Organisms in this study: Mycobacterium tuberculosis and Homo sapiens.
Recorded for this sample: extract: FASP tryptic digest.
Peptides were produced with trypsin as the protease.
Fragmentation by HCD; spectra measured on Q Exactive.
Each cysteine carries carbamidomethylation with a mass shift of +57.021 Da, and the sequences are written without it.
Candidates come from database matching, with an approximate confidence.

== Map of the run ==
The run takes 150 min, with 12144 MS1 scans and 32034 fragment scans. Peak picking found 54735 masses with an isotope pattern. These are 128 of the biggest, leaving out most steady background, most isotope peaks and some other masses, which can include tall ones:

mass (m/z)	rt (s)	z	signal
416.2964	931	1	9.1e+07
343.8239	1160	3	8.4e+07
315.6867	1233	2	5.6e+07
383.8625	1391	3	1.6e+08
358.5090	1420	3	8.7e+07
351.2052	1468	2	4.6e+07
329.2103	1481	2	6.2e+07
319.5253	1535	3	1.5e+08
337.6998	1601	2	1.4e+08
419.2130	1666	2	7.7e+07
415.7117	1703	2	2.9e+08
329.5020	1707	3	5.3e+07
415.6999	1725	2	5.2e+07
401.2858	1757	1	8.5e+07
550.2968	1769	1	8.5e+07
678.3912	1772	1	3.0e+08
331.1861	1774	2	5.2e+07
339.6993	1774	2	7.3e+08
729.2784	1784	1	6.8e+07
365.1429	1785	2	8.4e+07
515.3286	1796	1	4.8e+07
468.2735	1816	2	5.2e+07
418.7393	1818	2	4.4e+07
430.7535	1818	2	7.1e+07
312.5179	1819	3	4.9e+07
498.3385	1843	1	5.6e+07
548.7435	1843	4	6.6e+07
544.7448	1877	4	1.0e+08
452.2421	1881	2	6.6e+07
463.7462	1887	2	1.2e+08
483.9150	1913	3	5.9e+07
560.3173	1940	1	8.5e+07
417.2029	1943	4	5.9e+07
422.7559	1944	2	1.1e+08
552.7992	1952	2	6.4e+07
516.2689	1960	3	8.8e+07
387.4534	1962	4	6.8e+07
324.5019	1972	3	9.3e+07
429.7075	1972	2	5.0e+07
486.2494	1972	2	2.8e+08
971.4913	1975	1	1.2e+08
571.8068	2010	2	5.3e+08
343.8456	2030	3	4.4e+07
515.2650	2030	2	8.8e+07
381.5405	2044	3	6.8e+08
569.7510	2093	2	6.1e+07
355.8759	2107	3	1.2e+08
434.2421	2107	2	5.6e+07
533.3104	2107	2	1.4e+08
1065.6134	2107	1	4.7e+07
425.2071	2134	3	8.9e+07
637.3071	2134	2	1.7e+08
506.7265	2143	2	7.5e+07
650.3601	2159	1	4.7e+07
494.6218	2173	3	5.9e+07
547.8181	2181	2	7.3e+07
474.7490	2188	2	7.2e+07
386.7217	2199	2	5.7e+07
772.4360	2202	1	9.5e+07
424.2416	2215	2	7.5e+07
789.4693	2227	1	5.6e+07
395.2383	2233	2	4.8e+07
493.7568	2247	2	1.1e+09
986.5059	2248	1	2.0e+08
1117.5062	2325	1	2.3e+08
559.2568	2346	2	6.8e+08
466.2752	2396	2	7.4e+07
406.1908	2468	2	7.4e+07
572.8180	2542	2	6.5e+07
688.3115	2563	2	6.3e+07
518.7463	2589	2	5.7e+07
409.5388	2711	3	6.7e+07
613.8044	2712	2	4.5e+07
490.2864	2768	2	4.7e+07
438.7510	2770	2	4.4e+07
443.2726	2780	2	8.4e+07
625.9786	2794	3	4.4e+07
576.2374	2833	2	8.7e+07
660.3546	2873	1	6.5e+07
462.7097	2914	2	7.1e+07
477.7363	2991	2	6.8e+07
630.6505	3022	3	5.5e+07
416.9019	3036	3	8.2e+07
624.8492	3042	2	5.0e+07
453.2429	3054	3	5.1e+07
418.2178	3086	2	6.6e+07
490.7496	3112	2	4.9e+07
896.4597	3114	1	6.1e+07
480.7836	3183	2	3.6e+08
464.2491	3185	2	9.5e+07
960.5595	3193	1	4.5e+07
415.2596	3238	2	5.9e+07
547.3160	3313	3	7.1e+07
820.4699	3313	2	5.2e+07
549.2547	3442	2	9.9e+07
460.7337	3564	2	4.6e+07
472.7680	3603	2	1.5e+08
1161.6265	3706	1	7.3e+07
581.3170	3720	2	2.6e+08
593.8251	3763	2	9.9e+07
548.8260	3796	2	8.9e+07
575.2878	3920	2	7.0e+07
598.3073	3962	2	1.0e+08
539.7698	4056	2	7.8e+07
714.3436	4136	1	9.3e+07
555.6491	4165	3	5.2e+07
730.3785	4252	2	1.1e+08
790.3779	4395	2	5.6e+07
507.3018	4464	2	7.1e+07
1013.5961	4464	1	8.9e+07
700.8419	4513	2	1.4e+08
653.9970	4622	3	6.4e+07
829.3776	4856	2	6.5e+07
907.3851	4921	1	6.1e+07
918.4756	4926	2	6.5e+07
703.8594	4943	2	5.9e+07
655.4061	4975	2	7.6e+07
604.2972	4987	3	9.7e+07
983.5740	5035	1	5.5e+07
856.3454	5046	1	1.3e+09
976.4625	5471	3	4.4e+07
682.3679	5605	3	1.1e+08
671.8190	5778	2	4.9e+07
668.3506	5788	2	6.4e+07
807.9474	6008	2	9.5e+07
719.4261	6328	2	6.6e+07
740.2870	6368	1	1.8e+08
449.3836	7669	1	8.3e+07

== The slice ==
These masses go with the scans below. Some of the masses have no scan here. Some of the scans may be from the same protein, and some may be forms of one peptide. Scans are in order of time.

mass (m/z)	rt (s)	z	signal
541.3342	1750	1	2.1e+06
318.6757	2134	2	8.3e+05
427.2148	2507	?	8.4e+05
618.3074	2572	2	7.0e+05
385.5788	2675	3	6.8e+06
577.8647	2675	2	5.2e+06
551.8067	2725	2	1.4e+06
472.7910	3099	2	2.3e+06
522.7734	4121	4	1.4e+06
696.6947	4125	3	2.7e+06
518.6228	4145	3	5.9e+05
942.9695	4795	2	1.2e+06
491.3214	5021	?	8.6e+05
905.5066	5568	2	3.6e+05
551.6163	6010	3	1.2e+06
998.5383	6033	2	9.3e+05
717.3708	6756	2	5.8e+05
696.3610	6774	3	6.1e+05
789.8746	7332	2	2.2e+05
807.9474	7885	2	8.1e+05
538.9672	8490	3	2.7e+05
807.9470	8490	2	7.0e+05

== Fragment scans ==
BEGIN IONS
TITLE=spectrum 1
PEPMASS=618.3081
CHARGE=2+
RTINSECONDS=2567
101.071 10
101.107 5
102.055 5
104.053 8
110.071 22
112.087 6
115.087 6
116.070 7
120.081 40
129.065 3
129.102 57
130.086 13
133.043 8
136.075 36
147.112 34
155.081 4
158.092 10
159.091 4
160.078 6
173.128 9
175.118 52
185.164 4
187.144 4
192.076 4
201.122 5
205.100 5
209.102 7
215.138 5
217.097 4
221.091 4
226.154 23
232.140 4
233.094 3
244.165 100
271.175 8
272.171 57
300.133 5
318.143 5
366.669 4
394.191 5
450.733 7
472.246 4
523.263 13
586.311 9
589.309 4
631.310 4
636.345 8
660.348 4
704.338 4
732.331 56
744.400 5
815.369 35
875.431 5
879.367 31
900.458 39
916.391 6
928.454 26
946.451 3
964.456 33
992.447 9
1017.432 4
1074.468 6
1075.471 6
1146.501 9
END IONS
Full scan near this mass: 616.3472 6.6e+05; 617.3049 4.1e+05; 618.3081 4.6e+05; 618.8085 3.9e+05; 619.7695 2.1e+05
Top candidate: MTLRDDM(+15.99)IPK
Match probability: 99%
Alternatives: none in contention
Explained peaks: 147.112 -> y1 +K, 244.165 -> y2 +P, 233.094 -> b2 +MT, 732.331 -> b6, 366.669 -> b6(2+), 879.367 -> b7 +M(+15.99), 992.447 -> b8 +I, 129.102 -> y1-H2O, 130.086 -> y1-NH3, 226.154 -> y2-H2O, 815.369 -> b7-CH4SO, 928.454 -> b8-CH4SO, 205.100 -> a2, 704.338 -> a6, 964.456 -> a8, 586.311 -> parent-CH4SO(2+), 101.107 -> imm(K), 104.053 -> imm(M), 112.087 -> imm(R-NH3)

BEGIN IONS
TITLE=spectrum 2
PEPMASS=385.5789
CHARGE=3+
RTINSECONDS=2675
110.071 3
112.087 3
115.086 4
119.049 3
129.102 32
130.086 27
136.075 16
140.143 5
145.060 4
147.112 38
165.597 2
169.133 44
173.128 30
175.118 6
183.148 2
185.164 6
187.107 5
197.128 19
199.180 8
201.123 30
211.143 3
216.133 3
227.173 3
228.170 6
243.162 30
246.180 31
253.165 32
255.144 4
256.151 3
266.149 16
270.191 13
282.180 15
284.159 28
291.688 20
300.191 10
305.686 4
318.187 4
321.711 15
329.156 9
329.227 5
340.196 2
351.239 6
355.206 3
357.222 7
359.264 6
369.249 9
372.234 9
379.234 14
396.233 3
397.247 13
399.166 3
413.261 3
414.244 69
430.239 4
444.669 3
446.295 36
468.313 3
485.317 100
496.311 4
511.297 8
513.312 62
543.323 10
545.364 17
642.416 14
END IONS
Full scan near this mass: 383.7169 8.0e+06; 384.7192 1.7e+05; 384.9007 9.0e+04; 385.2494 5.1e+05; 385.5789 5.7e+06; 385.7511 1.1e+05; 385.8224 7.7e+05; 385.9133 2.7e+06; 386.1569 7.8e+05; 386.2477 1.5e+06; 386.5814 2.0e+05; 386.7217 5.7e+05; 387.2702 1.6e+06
Top candidate: LRSGVPVSLVK
Match probability: 99%
Alternatives: none in contention
Explained peaks: 147.112 -> y1 +K, 246.180 -> y2 +V, 359.264 -> y3 +L, 446.295 -> y4 +S, 545.364 -> y5 +V, 642.416 -> y6 +P, 321.711 -> y6(2+), 270.191 -> b2 +LR, 357.222 -> b3 +S, 414.244 -> b4 +G, 513.312 -> b5 +V, 305.686 -> b6(2+) +P, 129.102 -> y1-H2O, 130.086 -> y1-NH3, 228.170 -> y2-H2O, 253.165 -> b2-NH3, 340.196 -> b3-NH3, 396.233 -> b4-H2O, 329.227 -> a3, 485.317 -> a5, 145.060 -> internal-SG, 169.133 -> internal-VP-CO, 173.128 -> internal-SL-CO, 187.107 -> internal-VS, 197.128 -> internal-VP, 201.123 -> internal-SL, 266.149 -> internal-PVS-H2O, 282.180 -> internal-VSL-H2O, 284.159 -> internal-PVS, 300.191 -> internal-VSL, 496.311 -> internal-PVSLV, 112.087 -> imm(R-NH3)

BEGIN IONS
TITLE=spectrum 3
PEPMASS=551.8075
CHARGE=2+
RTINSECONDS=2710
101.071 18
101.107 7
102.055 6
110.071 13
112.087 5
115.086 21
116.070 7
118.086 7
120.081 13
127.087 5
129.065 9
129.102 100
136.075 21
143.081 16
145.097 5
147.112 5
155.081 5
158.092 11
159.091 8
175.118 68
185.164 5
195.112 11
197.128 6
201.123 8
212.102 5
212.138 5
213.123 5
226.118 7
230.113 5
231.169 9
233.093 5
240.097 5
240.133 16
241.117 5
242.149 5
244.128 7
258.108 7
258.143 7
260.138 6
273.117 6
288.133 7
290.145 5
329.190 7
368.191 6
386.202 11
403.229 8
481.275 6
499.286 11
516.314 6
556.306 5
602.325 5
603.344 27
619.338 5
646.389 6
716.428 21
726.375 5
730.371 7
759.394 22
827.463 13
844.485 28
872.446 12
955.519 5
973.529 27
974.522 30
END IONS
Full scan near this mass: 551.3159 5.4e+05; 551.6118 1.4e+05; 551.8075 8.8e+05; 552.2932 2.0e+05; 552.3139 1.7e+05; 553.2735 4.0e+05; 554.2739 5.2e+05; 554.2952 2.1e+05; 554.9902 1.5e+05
Top candidate: AADKLGSTQIV
Match probability: 99%
Alternatives: none in contention
Explained peaks: 118.086 -> y1 +V, 231.169 -> y2 +I, 143.081 -> b2 +AA, 258.108 -> b3 +D, 386.202 -> b4 +K, 499.286 -> b5 +L, 556.306 -> b6 +G, 872.446 -> b9 +STQ, 240.097 -> b3-H2O, 368.191 -> b4-H2O, 481.275 -> b5-H2O, 726.375 -> b8-H2O, 115.086 -> a2, 230.113 -> a3, 101.071 -> imm(Q), 101.107 -> imm(K)

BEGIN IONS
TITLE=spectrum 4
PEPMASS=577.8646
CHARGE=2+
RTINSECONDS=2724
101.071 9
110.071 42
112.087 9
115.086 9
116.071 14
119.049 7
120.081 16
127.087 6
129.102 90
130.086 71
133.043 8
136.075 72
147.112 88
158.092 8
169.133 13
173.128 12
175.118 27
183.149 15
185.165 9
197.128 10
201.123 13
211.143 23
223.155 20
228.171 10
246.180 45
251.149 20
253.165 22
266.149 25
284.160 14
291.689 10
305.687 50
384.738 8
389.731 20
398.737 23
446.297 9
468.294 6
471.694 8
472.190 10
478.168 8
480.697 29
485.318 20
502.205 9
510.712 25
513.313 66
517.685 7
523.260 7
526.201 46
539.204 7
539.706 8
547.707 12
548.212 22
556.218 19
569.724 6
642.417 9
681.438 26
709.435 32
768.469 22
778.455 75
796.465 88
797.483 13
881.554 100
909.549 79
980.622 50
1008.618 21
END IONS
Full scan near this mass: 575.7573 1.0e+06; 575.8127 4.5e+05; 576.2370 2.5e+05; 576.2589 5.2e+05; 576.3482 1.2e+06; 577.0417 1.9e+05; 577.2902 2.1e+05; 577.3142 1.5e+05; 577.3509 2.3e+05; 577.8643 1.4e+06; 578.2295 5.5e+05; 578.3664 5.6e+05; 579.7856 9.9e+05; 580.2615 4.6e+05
The same neutral mass as scan 2, at another charge. The peaks in common include scan 2's b5, b6(2+), y1, y2, y4 and y6.
Top candidate: LRSGVPVSLVK
Match probability: 99%
Alternatives: none in contention
Explained peaks: 147.112 -> y1 +K, 246.180 -> y2 +V, 446.297 -> y4 +SL, 642.417 -> y6 +PV, 513.313 -> b5, 305.687 -> b6(2+) +P, 709.435 -> b7 +V, 796.465 -> b8 +S, 398.737 -> b8(2+), 909.549 -> b9 +L, 1008.618 -> b10 +V, 129.102 -> y1-H2O, 130.086 -> y1-NH3, 228.171 -> y2-H2O, 253.165 -> b2-NH3, 778.455 -> b8-H2O, 389.731 -> b8-H2O(2+), 485.318 -> a5, 681.438 -> a7, 768.469 -> a8, 881.554 -> a9, 980.622 -> a10, 169.133 -> internal-VP-CO, 173.128 -> internal-SL-CO, 197.128 -> internal-VP, 201.123 -> internal-SL, 266.149 -> internal-PVS-H2O, 284.160 -> internal-PVS, 112.087 -> imm(R-NH3)

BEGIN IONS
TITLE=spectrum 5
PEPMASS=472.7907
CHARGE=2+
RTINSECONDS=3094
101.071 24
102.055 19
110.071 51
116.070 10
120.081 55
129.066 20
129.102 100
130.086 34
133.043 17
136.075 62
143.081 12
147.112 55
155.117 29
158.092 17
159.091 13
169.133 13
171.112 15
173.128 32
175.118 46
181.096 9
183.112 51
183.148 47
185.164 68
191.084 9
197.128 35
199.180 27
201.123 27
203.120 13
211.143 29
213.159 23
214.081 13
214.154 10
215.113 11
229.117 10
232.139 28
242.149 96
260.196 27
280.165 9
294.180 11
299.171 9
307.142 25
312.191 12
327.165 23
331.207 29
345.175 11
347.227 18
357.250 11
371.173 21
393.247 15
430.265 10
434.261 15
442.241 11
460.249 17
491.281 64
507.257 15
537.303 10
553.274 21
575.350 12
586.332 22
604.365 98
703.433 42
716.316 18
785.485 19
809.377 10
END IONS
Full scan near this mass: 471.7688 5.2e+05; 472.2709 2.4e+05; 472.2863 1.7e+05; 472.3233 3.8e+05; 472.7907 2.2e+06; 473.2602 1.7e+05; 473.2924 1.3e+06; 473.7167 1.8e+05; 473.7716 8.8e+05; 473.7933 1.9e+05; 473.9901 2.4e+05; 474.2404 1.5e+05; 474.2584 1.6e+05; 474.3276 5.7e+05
Top candidate: GALVLGSSLK
Match probability: 99%
Alternatives: none in contention
Explained peaks: 147.112 -> y1 +K, 260.196 -> y2 +L, 347.227 -> y3 +S, 434.261 -> y4 +S, 491.281 -> y5 +G, 604.365 -> y6 +L, 703.433 -> y7 +V, 129.066 -> b2 +GA, 242.149 -> b3 +L, 129.102 -> y1-H2O, 130.086 -> y1-NH3, 101.071 -> a2, 214.154 -> a3, 345.175 -> internal-LGSS

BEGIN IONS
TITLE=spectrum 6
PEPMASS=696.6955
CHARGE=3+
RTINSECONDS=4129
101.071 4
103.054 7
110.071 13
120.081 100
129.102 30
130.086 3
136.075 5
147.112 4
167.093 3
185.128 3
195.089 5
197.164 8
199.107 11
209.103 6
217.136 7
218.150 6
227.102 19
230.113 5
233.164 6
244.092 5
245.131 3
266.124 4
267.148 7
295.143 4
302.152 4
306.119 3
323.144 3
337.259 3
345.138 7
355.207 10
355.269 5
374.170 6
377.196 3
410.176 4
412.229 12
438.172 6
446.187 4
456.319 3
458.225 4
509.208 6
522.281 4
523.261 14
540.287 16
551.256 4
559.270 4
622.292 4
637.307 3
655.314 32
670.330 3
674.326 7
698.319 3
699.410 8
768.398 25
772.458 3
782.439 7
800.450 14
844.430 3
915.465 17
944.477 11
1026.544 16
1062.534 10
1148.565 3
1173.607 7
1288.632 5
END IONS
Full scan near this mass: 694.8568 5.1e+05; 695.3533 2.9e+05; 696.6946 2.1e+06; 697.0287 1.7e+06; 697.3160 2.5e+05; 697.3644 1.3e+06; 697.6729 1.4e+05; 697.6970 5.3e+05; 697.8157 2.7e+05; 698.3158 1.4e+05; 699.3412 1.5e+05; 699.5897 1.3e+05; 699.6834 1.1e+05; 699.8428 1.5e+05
Top candidate: KILTQDTPEFFIDQGHAK
Match probability: 99%
Alternatives: none in contention
Explained peaks: 147.112 -> y1 +K, 218.150 -> y2 +A, 355.207 -> y3 +H, 412.229 -> y4 +G, 540.287 -> y5 +Q, 655.314 -> y6 +D, 768.398 -> y7 +I, 915.465 -> y8 +F, 1062.534 -> y9 +F, 1288.632 -> y11 +PE, 355.269 -> b3 +KIL, 456.319 -> b4 +T, 800.450 -> b7 +QDT, 1026.544 -> b9 +PE, 1173.607 -> b10 +F, 129.102 -> y1-H2O, 130.086 -> y1-NH3, 523.261 -> y5-NH3, 637.307 -> y6-H2O, 337.259 -> b3-H2O, 782.439 -> b7-H2O, 772.458 -> a7, 167.093 -> internal-GH-CO, 195.089 -> internal-GH, 199.107 -> internal-TP, 209.103 -> internal-HA, 227.102 -> internal-PE, 230.113 -> internal-TQ, 244.092 -> internal-QD, 266.124 -> internal-GHA, 267.148 -> internal-FF-CO, 295.143 -> internal-FF, 323.144 -> internal-QGH, 345.138 -> internal-TQD, 374.170 -> internal-PEF, 438.172 -> internal-DQGH, 446.187 -> internal-TQDT, 458.225 -> internal-LTQD, 101.071 -> imm(Q), 110.071 -> imm(H), 120.081 -> imm(F)

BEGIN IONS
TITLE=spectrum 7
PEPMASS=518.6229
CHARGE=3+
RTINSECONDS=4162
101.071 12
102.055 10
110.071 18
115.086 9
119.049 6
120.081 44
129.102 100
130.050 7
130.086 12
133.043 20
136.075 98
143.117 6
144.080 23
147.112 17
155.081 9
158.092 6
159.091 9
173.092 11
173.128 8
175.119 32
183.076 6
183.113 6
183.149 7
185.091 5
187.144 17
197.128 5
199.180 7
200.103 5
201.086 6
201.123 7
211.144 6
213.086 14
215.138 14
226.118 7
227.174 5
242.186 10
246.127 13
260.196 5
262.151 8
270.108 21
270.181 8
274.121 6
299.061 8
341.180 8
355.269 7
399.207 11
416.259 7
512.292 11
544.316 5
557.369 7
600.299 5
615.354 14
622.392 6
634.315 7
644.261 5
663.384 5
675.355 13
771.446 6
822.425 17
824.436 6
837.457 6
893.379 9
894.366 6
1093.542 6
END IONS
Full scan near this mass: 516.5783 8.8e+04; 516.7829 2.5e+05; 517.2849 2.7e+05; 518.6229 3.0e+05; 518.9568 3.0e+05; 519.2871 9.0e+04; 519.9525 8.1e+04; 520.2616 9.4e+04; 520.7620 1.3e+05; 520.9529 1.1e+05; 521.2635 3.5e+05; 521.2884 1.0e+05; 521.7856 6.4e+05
Top candidate: IKIPDYSDSFKIK
Match probability: 99%
Alternatives: none in contention
Explained peaks: 147.112 -> y1 +K, 260.196 -> y2 +I, 622.392 -> y5 +SFK, 600.299 -> y10(2+), 242.186 -> b2 +IK, 355.269 -> b3 +I, 129.102 -> y1-H2O, 130.086 -> y1-NH3, 120.081 -> imm(F), 136.075 -> imm(Y)

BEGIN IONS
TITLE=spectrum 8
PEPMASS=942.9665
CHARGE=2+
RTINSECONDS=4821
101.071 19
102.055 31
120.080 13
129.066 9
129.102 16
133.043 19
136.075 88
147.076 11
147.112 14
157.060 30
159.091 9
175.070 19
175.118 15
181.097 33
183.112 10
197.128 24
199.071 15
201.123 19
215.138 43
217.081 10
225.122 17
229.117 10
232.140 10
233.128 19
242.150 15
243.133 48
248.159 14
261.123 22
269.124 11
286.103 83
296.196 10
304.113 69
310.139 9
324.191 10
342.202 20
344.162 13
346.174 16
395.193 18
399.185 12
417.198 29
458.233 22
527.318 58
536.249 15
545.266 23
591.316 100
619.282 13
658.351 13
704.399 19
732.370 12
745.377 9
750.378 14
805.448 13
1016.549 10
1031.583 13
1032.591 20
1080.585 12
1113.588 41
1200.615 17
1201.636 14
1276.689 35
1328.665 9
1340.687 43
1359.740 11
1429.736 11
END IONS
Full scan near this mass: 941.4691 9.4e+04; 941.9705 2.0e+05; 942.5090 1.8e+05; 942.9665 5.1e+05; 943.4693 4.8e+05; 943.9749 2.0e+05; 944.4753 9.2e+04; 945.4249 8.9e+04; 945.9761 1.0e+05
Top candidate: SSELQPYFQTLPVM(+15.99)TK
Match probability: 90%
Alternatives: none in contention
Explained peaks: 147.112 -> y1 +K, 248.159 -> y2 +T, 395.193 -> y3 +M(+15.99), 591.316 -> y5 +PV, 704.399 -> y6 +L, 805.448 -> y7 +T, 1080.585 -> y9 +FQ, 1340.687 -> y11 +PY, 175.070 -> b2 +SS, 304.113 -> b3 +E, 417.198 -> b4 +L, 129.102 -> y1-H2O, 527.318 -> y5-CH4SO, 1276.689 -> y11-CH4SO, 157.060 -> b2-H2O, 286.103 -> b3-H2O, 399.185 -> b4-H2O, 147.076 -> a2, 197.128 -> internal-PV, 199.071 -> internal-SE-H2O, 215.138 -> internal-TL, 217.081 -> internal-SE, 225.122 -> internal-EL-H2O, 233.128 -> internal-PY-CO, 242.150 -> internal-LQ, 243.133 -> internal-EL, 261.123 -> internal-PY, 344.162 -> internal-PVM(+15.99), 536.249 -> internal-QPYF, 750.378 -> internal-PYFQTL, 101.071 -> imm(Q), 102.055 -> imm(E), 120.080 -> imm(F), 136.075 -> imm(Y)

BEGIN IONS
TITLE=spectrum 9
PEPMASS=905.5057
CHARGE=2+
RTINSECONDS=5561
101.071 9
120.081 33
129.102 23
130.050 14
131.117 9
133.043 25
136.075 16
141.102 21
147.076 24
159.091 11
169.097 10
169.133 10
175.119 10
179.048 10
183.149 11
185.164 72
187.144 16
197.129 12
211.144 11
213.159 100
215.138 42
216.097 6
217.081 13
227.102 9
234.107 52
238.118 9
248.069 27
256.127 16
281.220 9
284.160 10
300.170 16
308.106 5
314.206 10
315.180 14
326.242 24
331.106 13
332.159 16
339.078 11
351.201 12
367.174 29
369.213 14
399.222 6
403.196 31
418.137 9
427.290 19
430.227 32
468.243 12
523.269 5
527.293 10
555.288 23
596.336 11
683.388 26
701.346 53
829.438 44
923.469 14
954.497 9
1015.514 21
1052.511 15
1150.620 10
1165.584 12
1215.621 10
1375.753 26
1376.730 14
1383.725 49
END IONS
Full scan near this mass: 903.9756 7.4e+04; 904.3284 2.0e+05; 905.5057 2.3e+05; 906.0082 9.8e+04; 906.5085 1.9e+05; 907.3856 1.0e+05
Top candidate: LVLTPASLWKPSSPVSQ
Match probability: 99%
Alternatives: none in contention
Explained peaks: 147.076 -> y1 +Q, 234.107 -> y2 +S, 430.227 -> y4 +PV, 701.346 -> y7 +PSS, 829.438 -> y8 +K, 1015.514 -> y9 +W, 1215.621 -> y11 +SL, 1383.725 -> y13 +PA, 213.159 -> b2 +LV, 326.242 -> b3 +L, 427.290 -> b4 +T, 130.050 -> y1-NH3, 216.097 -> y2-H2O, 217.081 -> y2-NH3, 185.164 -> a2, 141.102 -> internal-PA-CO, 169.097 -> internal-PA, 169.133 -> internal-PV-CO, 187.144 -> internal-LT-CO, 197.129 -> internal-PV, 215.138 -> internal-LT, 238.118 -> internal-PAS-H2O, 256.127 -> internal-PAS, 284.160 -> internal-SPV, 300.170 -> internal-LW, 314.206 -> internal-VLT, 315.180 -> internal-WK, 369.213 -> internal-PASL, 468.243 -> internal-PSSPV, 555.288 -> internal-PASLW, 683.388 -> internal-PASLWK, 101.071 -> imm(Q), 159.091 -> imm(W)

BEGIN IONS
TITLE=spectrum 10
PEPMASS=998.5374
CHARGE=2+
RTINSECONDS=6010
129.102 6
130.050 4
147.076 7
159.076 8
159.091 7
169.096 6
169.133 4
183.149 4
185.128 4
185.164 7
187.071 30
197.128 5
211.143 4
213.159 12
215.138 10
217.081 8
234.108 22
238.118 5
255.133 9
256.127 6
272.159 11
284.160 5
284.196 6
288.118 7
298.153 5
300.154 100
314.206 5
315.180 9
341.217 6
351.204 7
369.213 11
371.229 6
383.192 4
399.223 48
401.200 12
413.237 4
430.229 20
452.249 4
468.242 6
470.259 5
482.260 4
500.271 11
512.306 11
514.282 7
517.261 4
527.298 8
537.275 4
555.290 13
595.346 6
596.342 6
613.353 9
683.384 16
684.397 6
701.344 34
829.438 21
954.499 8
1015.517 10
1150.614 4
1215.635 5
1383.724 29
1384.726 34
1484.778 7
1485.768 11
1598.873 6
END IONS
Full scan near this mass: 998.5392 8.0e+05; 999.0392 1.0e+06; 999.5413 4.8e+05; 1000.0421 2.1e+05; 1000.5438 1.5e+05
Compared with scan 9, the neutral mass is about 186.06 Da heavier. Shared peaks include scan 9's y1, y2, y4, y7, y8, y9, y11 and y13. Moved by the same mass: scan 9's b2 to 399.223 (b4 here), b3 to 512.306 (b5 here), b4 to 613.353 (b6 here).
Top candidate: DALVLTPASLWKPSSPVSQ
Match probability: 99%
Alternatives: none in contention
Explained peaks: 147.076 -> y1 +Q, 234.108 -> y2 +S, 430.229 -> y4 +PV, 517.261 -> y5 +S, 701.344 -> y7 +PS, 829.438 -> y8 +K, 1015.517 -> y9 +W, 1215.635 -> y11 +SL, 1383.724 -> y13 +PA, 1484.778 -> y14 +T, 187.071 -> b2 +DA, 300.154 -> b3 +L, 399.223 -> b4 +V, 512.306 -> b5 +L, 613.353 -> b6 +T, 130.050 -> y1-NH3, 217.081 -> y2-NH3, 595.346 -> b6-H2O, 159.076 -> a2, 272.159 -> a3, 371.229 -> a4, 169.096 -> internal-PA, 169.133 -> internal-PV-CO, 185.128 -> internal-AL, 185.164 -> internal-LV-CO, 197.128 -> internal-PV, 213.159 -> internal-LV, 215.138 -> internal-LT, 238.118 -> internal-PAS-H2O, 256.127 -> internal-PAS, 284.160 -> internal-SPV, 284.196 -> internal-ALV, 314.206 -> internal-VLT, 315.180 -> internal-WK, 369.213 -> internal-PASL, 468.242 -> internal-PSSPV, 555.290 -> internal-PASLW, 683.384 -> internal-PASLWK, 159.091 -> imm(W), 1384.726 -> y13 isotope, 1485.768 -> y14 isotope

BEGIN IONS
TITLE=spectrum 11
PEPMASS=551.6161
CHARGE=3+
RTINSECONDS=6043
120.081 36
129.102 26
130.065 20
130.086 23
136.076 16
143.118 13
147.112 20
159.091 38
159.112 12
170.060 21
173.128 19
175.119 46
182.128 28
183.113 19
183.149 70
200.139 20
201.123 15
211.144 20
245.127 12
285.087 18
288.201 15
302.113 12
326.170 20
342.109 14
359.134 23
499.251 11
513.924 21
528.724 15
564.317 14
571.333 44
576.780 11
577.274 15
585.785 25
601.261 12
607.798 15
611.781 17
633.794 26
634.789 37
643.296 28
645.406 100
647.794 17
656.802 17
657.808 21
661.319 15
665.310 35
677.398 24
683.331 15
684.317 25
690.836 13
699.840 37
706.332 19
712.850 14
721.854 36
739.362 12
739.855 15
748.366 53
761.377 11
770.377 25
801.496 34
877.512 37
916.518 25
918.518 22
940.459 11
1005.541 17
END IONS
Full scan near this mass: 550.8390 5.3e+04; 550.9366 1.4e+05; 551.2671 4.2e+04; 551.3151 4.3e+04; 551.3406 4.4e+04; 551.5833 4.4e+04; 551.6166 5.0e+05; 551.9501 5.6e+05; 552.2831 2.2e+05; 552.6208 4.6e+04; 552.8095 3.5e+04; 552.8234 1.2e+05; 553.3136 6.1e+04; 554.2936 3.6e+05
Top candidate: IPLDMVAGFNTPLVK with a calcium ion in place of two protons (+37.947 Da); the site is not settled
Match probability: 25%
Alternatives: none in contention
Explained peaks: 147.112 -> y1 +K, 665.310 -> y12(2+), 721.854 -> y13(2+) +L, 770.377 -> y14(2+) +P, 513.924 -> y14(3+), 211.144 -> b2 +IP, 129.102 -> y1-H2O, 130.086 -> y1-NH3, 656.802 -> y12-NH3(2+), 712.850 -> y13-H2O(2+), 761.377 -> y14-H2O(2+), 183.149 -> a2, 120.081 -> imm(F)

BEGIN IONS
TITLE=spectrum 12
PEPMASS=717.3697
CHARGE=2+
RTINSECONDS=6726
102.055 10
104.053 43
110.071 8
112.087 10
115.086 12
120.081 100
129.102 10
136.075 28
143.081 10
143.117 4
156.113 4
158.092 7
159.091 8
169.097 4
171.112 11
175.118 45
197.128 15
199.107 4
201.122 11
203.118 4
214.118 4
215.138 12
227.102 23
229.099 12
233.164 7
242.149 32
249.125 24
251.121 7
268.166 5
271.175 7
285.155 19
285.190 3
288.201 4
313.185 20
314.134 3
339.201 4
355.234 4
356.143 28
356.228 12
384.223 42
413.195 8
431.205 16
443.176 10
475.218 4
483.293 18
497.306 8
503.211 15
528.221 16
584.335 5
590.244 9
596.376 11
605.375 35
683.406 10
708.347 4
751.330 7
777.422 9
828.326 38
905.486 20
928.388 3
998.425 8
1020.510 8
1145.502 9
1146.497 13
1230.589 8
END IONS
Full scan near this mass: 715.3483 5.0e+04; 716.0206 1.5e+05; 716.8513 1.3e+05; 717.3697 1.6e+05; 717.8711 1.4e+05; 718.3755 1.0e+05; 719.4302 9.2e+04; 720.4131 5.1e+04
Top candidate: AAVAAVLSPEEFMV
Match probability: 99%
Alternatives: none in contention
Explained peaks: 249.125 -> y2 +MV, 751.330 -> y6, 143.081 -> b2 +AA, 242.149 -> b3 +V, 313.185 -> b4 +A, 384.223 -> b5 +A, 483.293 -> b6 +V, 596.376 -> b7 +L, 683.406 -> b8 +S, 115.086 -> a2, 285.190 -> a4, 356.228 -> a5, 314.134 -> internal-SPE, 355.234 -> internal-AAVL, 356.143 -> internal-PEE, 443.176 -> internal-SPEE, 503.211 -> internal-PEEF, 102.055 -> imm(E), 104.053 -> imm(M), 120.081 -> imm(F)

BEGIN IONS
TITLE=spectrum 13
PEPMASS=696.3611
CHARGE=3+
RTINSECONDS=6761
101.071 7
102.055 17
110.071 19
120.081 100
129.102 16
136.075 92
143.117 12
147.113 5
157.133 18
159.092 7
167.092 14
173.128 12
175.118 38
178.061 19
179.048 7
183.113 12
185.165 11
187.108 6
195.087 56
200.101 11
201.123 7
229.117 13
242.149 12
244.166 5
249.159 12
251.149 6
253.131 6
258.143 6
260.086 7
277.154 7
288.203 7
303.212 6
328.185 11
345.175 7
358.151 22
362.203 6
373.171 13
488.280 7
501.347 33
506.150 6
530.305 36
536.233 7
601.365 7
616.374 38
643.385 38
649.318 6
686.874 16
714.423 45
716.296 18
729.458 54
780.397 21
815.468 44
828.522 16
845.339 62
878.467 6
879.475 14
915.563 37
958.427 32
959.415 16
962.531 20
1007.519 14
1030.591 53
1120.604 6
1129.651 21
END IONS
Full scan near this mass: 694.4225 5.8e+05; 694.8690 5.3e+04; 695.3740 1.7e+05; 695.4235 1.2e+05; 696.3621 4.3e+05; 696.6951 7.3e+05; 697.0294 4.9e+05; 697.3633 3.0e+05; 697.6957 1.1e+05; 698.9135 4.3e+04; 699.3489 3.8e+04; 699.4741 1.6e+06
Top candidate: GHYTEGAELVDSVLDVVRK
Match probability: 99%
Alternatives: none in contention
Explained peaks: 147.113 -> y1 +K, 303.212 -> y2 +R, 501.347 -> y4 +VV, 616.374 -> y5 +D, 729.458 -> y6 +L, 828.522 -> y7 +V, 915.563 -> y8 +S, 1030.591 -> y9 +D, 1129.651 -> y10 +V, 195.087 -> b2 +GH, 358.151 -> b3 +Y, 716.296 -> b7, 845.339 -> b8 +E, 958.427 -> b9 +L, 129.102 -> y1-H2O, 167.092 -> a2, 187.108 -> internal-SV, 328.185 -> internal-LVD, 102.055 -> imm(E), 110.071 -> imm(H), 136.075 -> imm(Y)
Another precursor seems to contribute: IDSGLYLGSGYFTAIQNLR (3+, m/z 696.70): 175.118 -> y1, 229.117 -> b2, 288.203 -> y2, 373.171 -> b4, 530.305 -> y4, 643.385 -> y5, 649.318 -> b6, 714.423 -> y6, 815.468 -> y7, 962.531 -> y8

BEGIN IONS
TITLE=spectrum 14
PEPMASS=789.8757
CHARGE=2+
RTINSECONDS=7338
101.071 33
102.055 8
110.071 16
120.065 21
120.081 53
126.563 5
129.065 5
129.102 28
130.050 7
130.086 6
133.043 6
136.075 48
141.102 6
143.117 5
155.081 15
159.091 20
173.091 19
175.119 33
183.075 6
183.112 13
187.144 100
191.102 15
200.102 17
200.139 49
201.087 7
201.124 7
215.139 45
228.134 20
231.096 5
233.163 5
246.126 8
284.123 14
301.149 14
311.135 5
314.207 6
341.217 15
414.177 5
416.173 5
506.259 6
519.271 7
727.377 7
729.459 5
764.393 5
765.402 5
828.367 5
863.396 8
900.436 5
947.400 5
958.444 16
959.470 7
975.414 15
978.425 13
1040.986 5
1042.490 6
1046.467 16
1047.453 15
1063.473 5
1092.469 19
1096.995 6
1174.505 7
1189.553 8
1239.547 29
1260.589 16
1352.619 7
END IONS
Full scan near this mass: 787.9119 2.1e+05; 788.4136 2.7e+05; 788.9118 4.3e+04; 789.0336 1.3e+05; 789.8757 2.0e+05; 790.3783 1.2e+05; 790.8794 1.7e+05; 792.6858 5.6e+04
Top candidate: TIVEFHMTTEAQAT
Match probability: 99%
Alternatives: none in contention
Explained peaks: 120.065 -> y1 +T, 191.102 -> y2 +A, 215.139 -> b2 +TI, 314.207 -> b3 +V, 727.377 -> b6 +EFH, 959.470 -> b8 +MT, 1189.553 -> b10 +TE, 1260.589 -> b11 +A, 102.055 -> y1-H2O, 173.091 -> y2-H2O, 301.149 -> y3-H2O, 187.144 -> a2, 414.177 -> internal-EFH, 416.173 -> internal-FHM, 101.071 -> imm(Q), 110.071 -> imm(H), 120.081 -> imm(F)

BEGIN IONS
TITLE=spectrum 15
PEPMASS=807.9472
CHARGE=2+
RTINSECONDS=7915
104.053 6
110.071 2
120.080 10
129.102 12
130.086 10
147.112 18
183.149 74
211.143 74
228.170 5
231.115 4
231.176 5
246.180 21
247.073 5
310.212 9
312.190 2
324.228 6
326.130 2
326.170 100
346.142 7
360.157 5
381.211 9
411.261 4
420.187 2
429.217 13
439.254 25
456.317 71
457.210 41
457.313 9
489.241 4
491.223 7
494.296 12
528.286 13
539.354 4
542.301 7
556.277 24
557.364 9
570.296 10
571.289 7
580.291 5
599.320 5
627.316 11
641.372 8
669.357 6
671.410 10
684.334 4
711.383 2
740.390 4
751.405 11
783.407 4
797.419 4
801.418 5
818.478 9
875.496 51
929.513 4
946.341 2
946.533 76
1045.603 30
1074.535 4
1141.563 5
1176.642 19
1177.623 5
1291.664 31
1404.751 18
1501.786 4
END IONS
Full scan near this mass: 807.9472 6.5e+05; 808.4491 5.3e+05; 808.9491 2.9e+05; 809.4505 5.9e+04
Top candidate: IPLDMVAGFNTPLVK
Match probability: 99%
Alternatives: none in contention
Explained peaks: 147.112 -> y1 +K, 246.180 -> y2 +V, 456.317 -> y4 +PL, 557.364 -> y5 +T, 671.410 -> y6 +N, 818.478 -> y7 +F, 875.496 -> y8 +G, 946.533 -> y9 +A, 1045.603 -> y10 +V, 1176.642 -> y11 +M, 1291.664 -> y12 +D, 1404.751 -> y13 +L, 751.405 -> y14(2+) +P, 211.143 -> b2 +IP, 324.228 -> b3 +L, 439.254 -> b4 +D, 570.296 -> b5 +M, 669.357 -> b6 +V, 797.419 -> b8 +AG, 129.102 -> y1-H2O, 130.086 -> y1-NH3, 228.170 -> y2-H2O, 539.354 -> y5-H2O, 929.513 -> y9-NH3, 1141.563 -> b11-H2O, 183.149 -> a2, 411.261 -> a4, 542.301 -> a5, 641.372 -> a6, 231.115 -> internal-MV, 247.073 -> internal-DM, 310.212 -> internal-PLV, 312.190 -> internal-TPL, 326.170 -> internal-PLD, 346.142 -> internal-DMV, 360.157 -> internal-LDM, 420.187 -> internal-GFNT, 457.210 -> internal-PLDM, 556.277 -> internal-PLDMV, 627.316 -> internal-PLDMVA, 104.053 -> imm(M), 120.080 -> imm(F)

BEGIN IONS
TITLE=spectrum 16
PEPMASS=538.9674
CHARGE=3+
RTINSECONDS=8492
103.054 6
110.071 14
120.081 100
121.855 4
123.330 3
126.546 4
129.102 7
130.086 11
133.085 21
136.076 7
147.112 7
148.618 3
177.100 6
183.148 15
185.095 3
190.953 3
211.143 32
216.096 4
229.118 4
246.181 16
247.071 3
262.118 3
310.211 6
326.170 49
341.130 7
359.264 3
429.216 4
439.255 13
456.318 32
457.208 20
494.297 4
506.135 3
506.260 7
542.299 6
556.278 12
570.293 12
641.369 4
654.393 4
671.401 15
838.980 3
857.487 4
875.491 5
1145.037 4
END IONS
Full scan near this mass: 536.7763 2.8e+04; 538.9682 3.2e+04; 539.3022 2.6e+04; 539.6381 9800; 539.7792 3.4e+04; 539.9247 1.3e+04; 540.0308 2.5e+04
Same neutral mass as scan 15, in a different charge state, but 10 min later. Recurring here: that scan's b2, b4, b5, y1, y2, y4, y6 and y8.
Top candidate: IPLDMVAGFNTPLVK
Match probability: 99%
Alternatives: none in contention
Explained peaks: 147.112 -> y1 +K, 246.181 -> y2 +V, 359.264 -> y3 +L, 456.318 -> y4 +P, 671.401 -> y6 +NT, 875.491 -> y8 +GF, 211.143 -> b2 +IP, 439.255 -> b4 +LD, 570.293 -> b5 +M, 129.102 -> y1-H2O, 130.086 -> y1-NH3, 857.487 -> y8-H2O, 183.148 -> a2, 542.299 -> a5, 216.096 -> internal-NT, 229.118 -> internal-LD, 247.071 -> internal-DM, 262.118 -> internal-FN, 310.211 -> internal-PLV, 326.170 -> internal-PLD, 457.208 -> internal-PLDM, 556.278 -> internal-PLDMV, 120.081 -> imm(F)

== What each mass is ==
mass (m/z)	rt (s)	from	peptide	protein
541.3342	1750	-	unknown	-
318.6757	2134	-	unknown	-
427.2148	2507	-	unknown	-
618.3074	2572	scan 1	MTLRDDM(+15.99)IPK	BPI
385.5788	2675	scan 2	LRSGVPVSLVK	BPIFB1
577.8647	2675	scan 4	LRSGVPVSLVK	BPIFB1
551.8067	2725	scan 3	AADKLGSTQIV	BPIFB1
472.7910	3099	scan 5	GALVLGSSLK	GYG1
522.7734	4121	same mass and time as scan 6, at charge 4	KILTQDTPEFFIDQGHAK	BPIFB1
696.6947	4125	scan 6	KILTQDTPEFFIDQGHAK	BPIFB1
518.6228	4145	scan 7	IKIPDYSDSFKIK	BPI
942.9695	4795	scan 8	SSELQPYFQTLPVM(+15.99)TK	BPI
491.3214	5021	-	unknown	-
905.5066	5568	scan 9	LVLTPASLWKPSSPVSQ	BPIFB1
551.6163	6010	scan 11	IPLDMVAGFNTPLVK with a calcium ion in place of two protons (+37.947 Da); the site is not settled (only a guess)	BPIFB1, if the peptide is right
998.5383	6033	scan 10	DALVLTPASLWKPSSPVSQ	BPIFB1
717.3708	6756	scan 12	AAVAAVLSPEEFMV	BPIFB1
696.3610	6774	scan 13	GHYTEGAELVDSVLDVVRK	TUBB4B (or a close relative)
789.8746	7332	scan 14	TIVEFHMTTEAQAT	BPIFB1
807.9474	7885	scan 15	IPLDMVAGFNTPLVK	BPIFB1
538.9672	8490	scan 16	IPLDMVAGFNTPLVK	BPIFB1
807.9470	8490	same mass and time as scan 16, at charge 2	IPLDMVAGFNTPLVK	BPIFB1

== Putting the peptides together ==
- Scans 1, 7 and 8: 3 peptides of Bactericidal permeability-increasing protein (BPI, P17213). These scans cover residues 63-75, 214-229 and 309-318 of its 487 residues.
- Scans 2, 3, 4, 6, 9, 10, 12, 14, 15 and 16: 8 peptides of BPI fold-containing family B member 1 (BPIFB1, Q8TDL5). These scans cover residues 112-140, 291-304, 328-356, 442-452 and 466-484 of its 484 residues. Scan 11 may belong here too.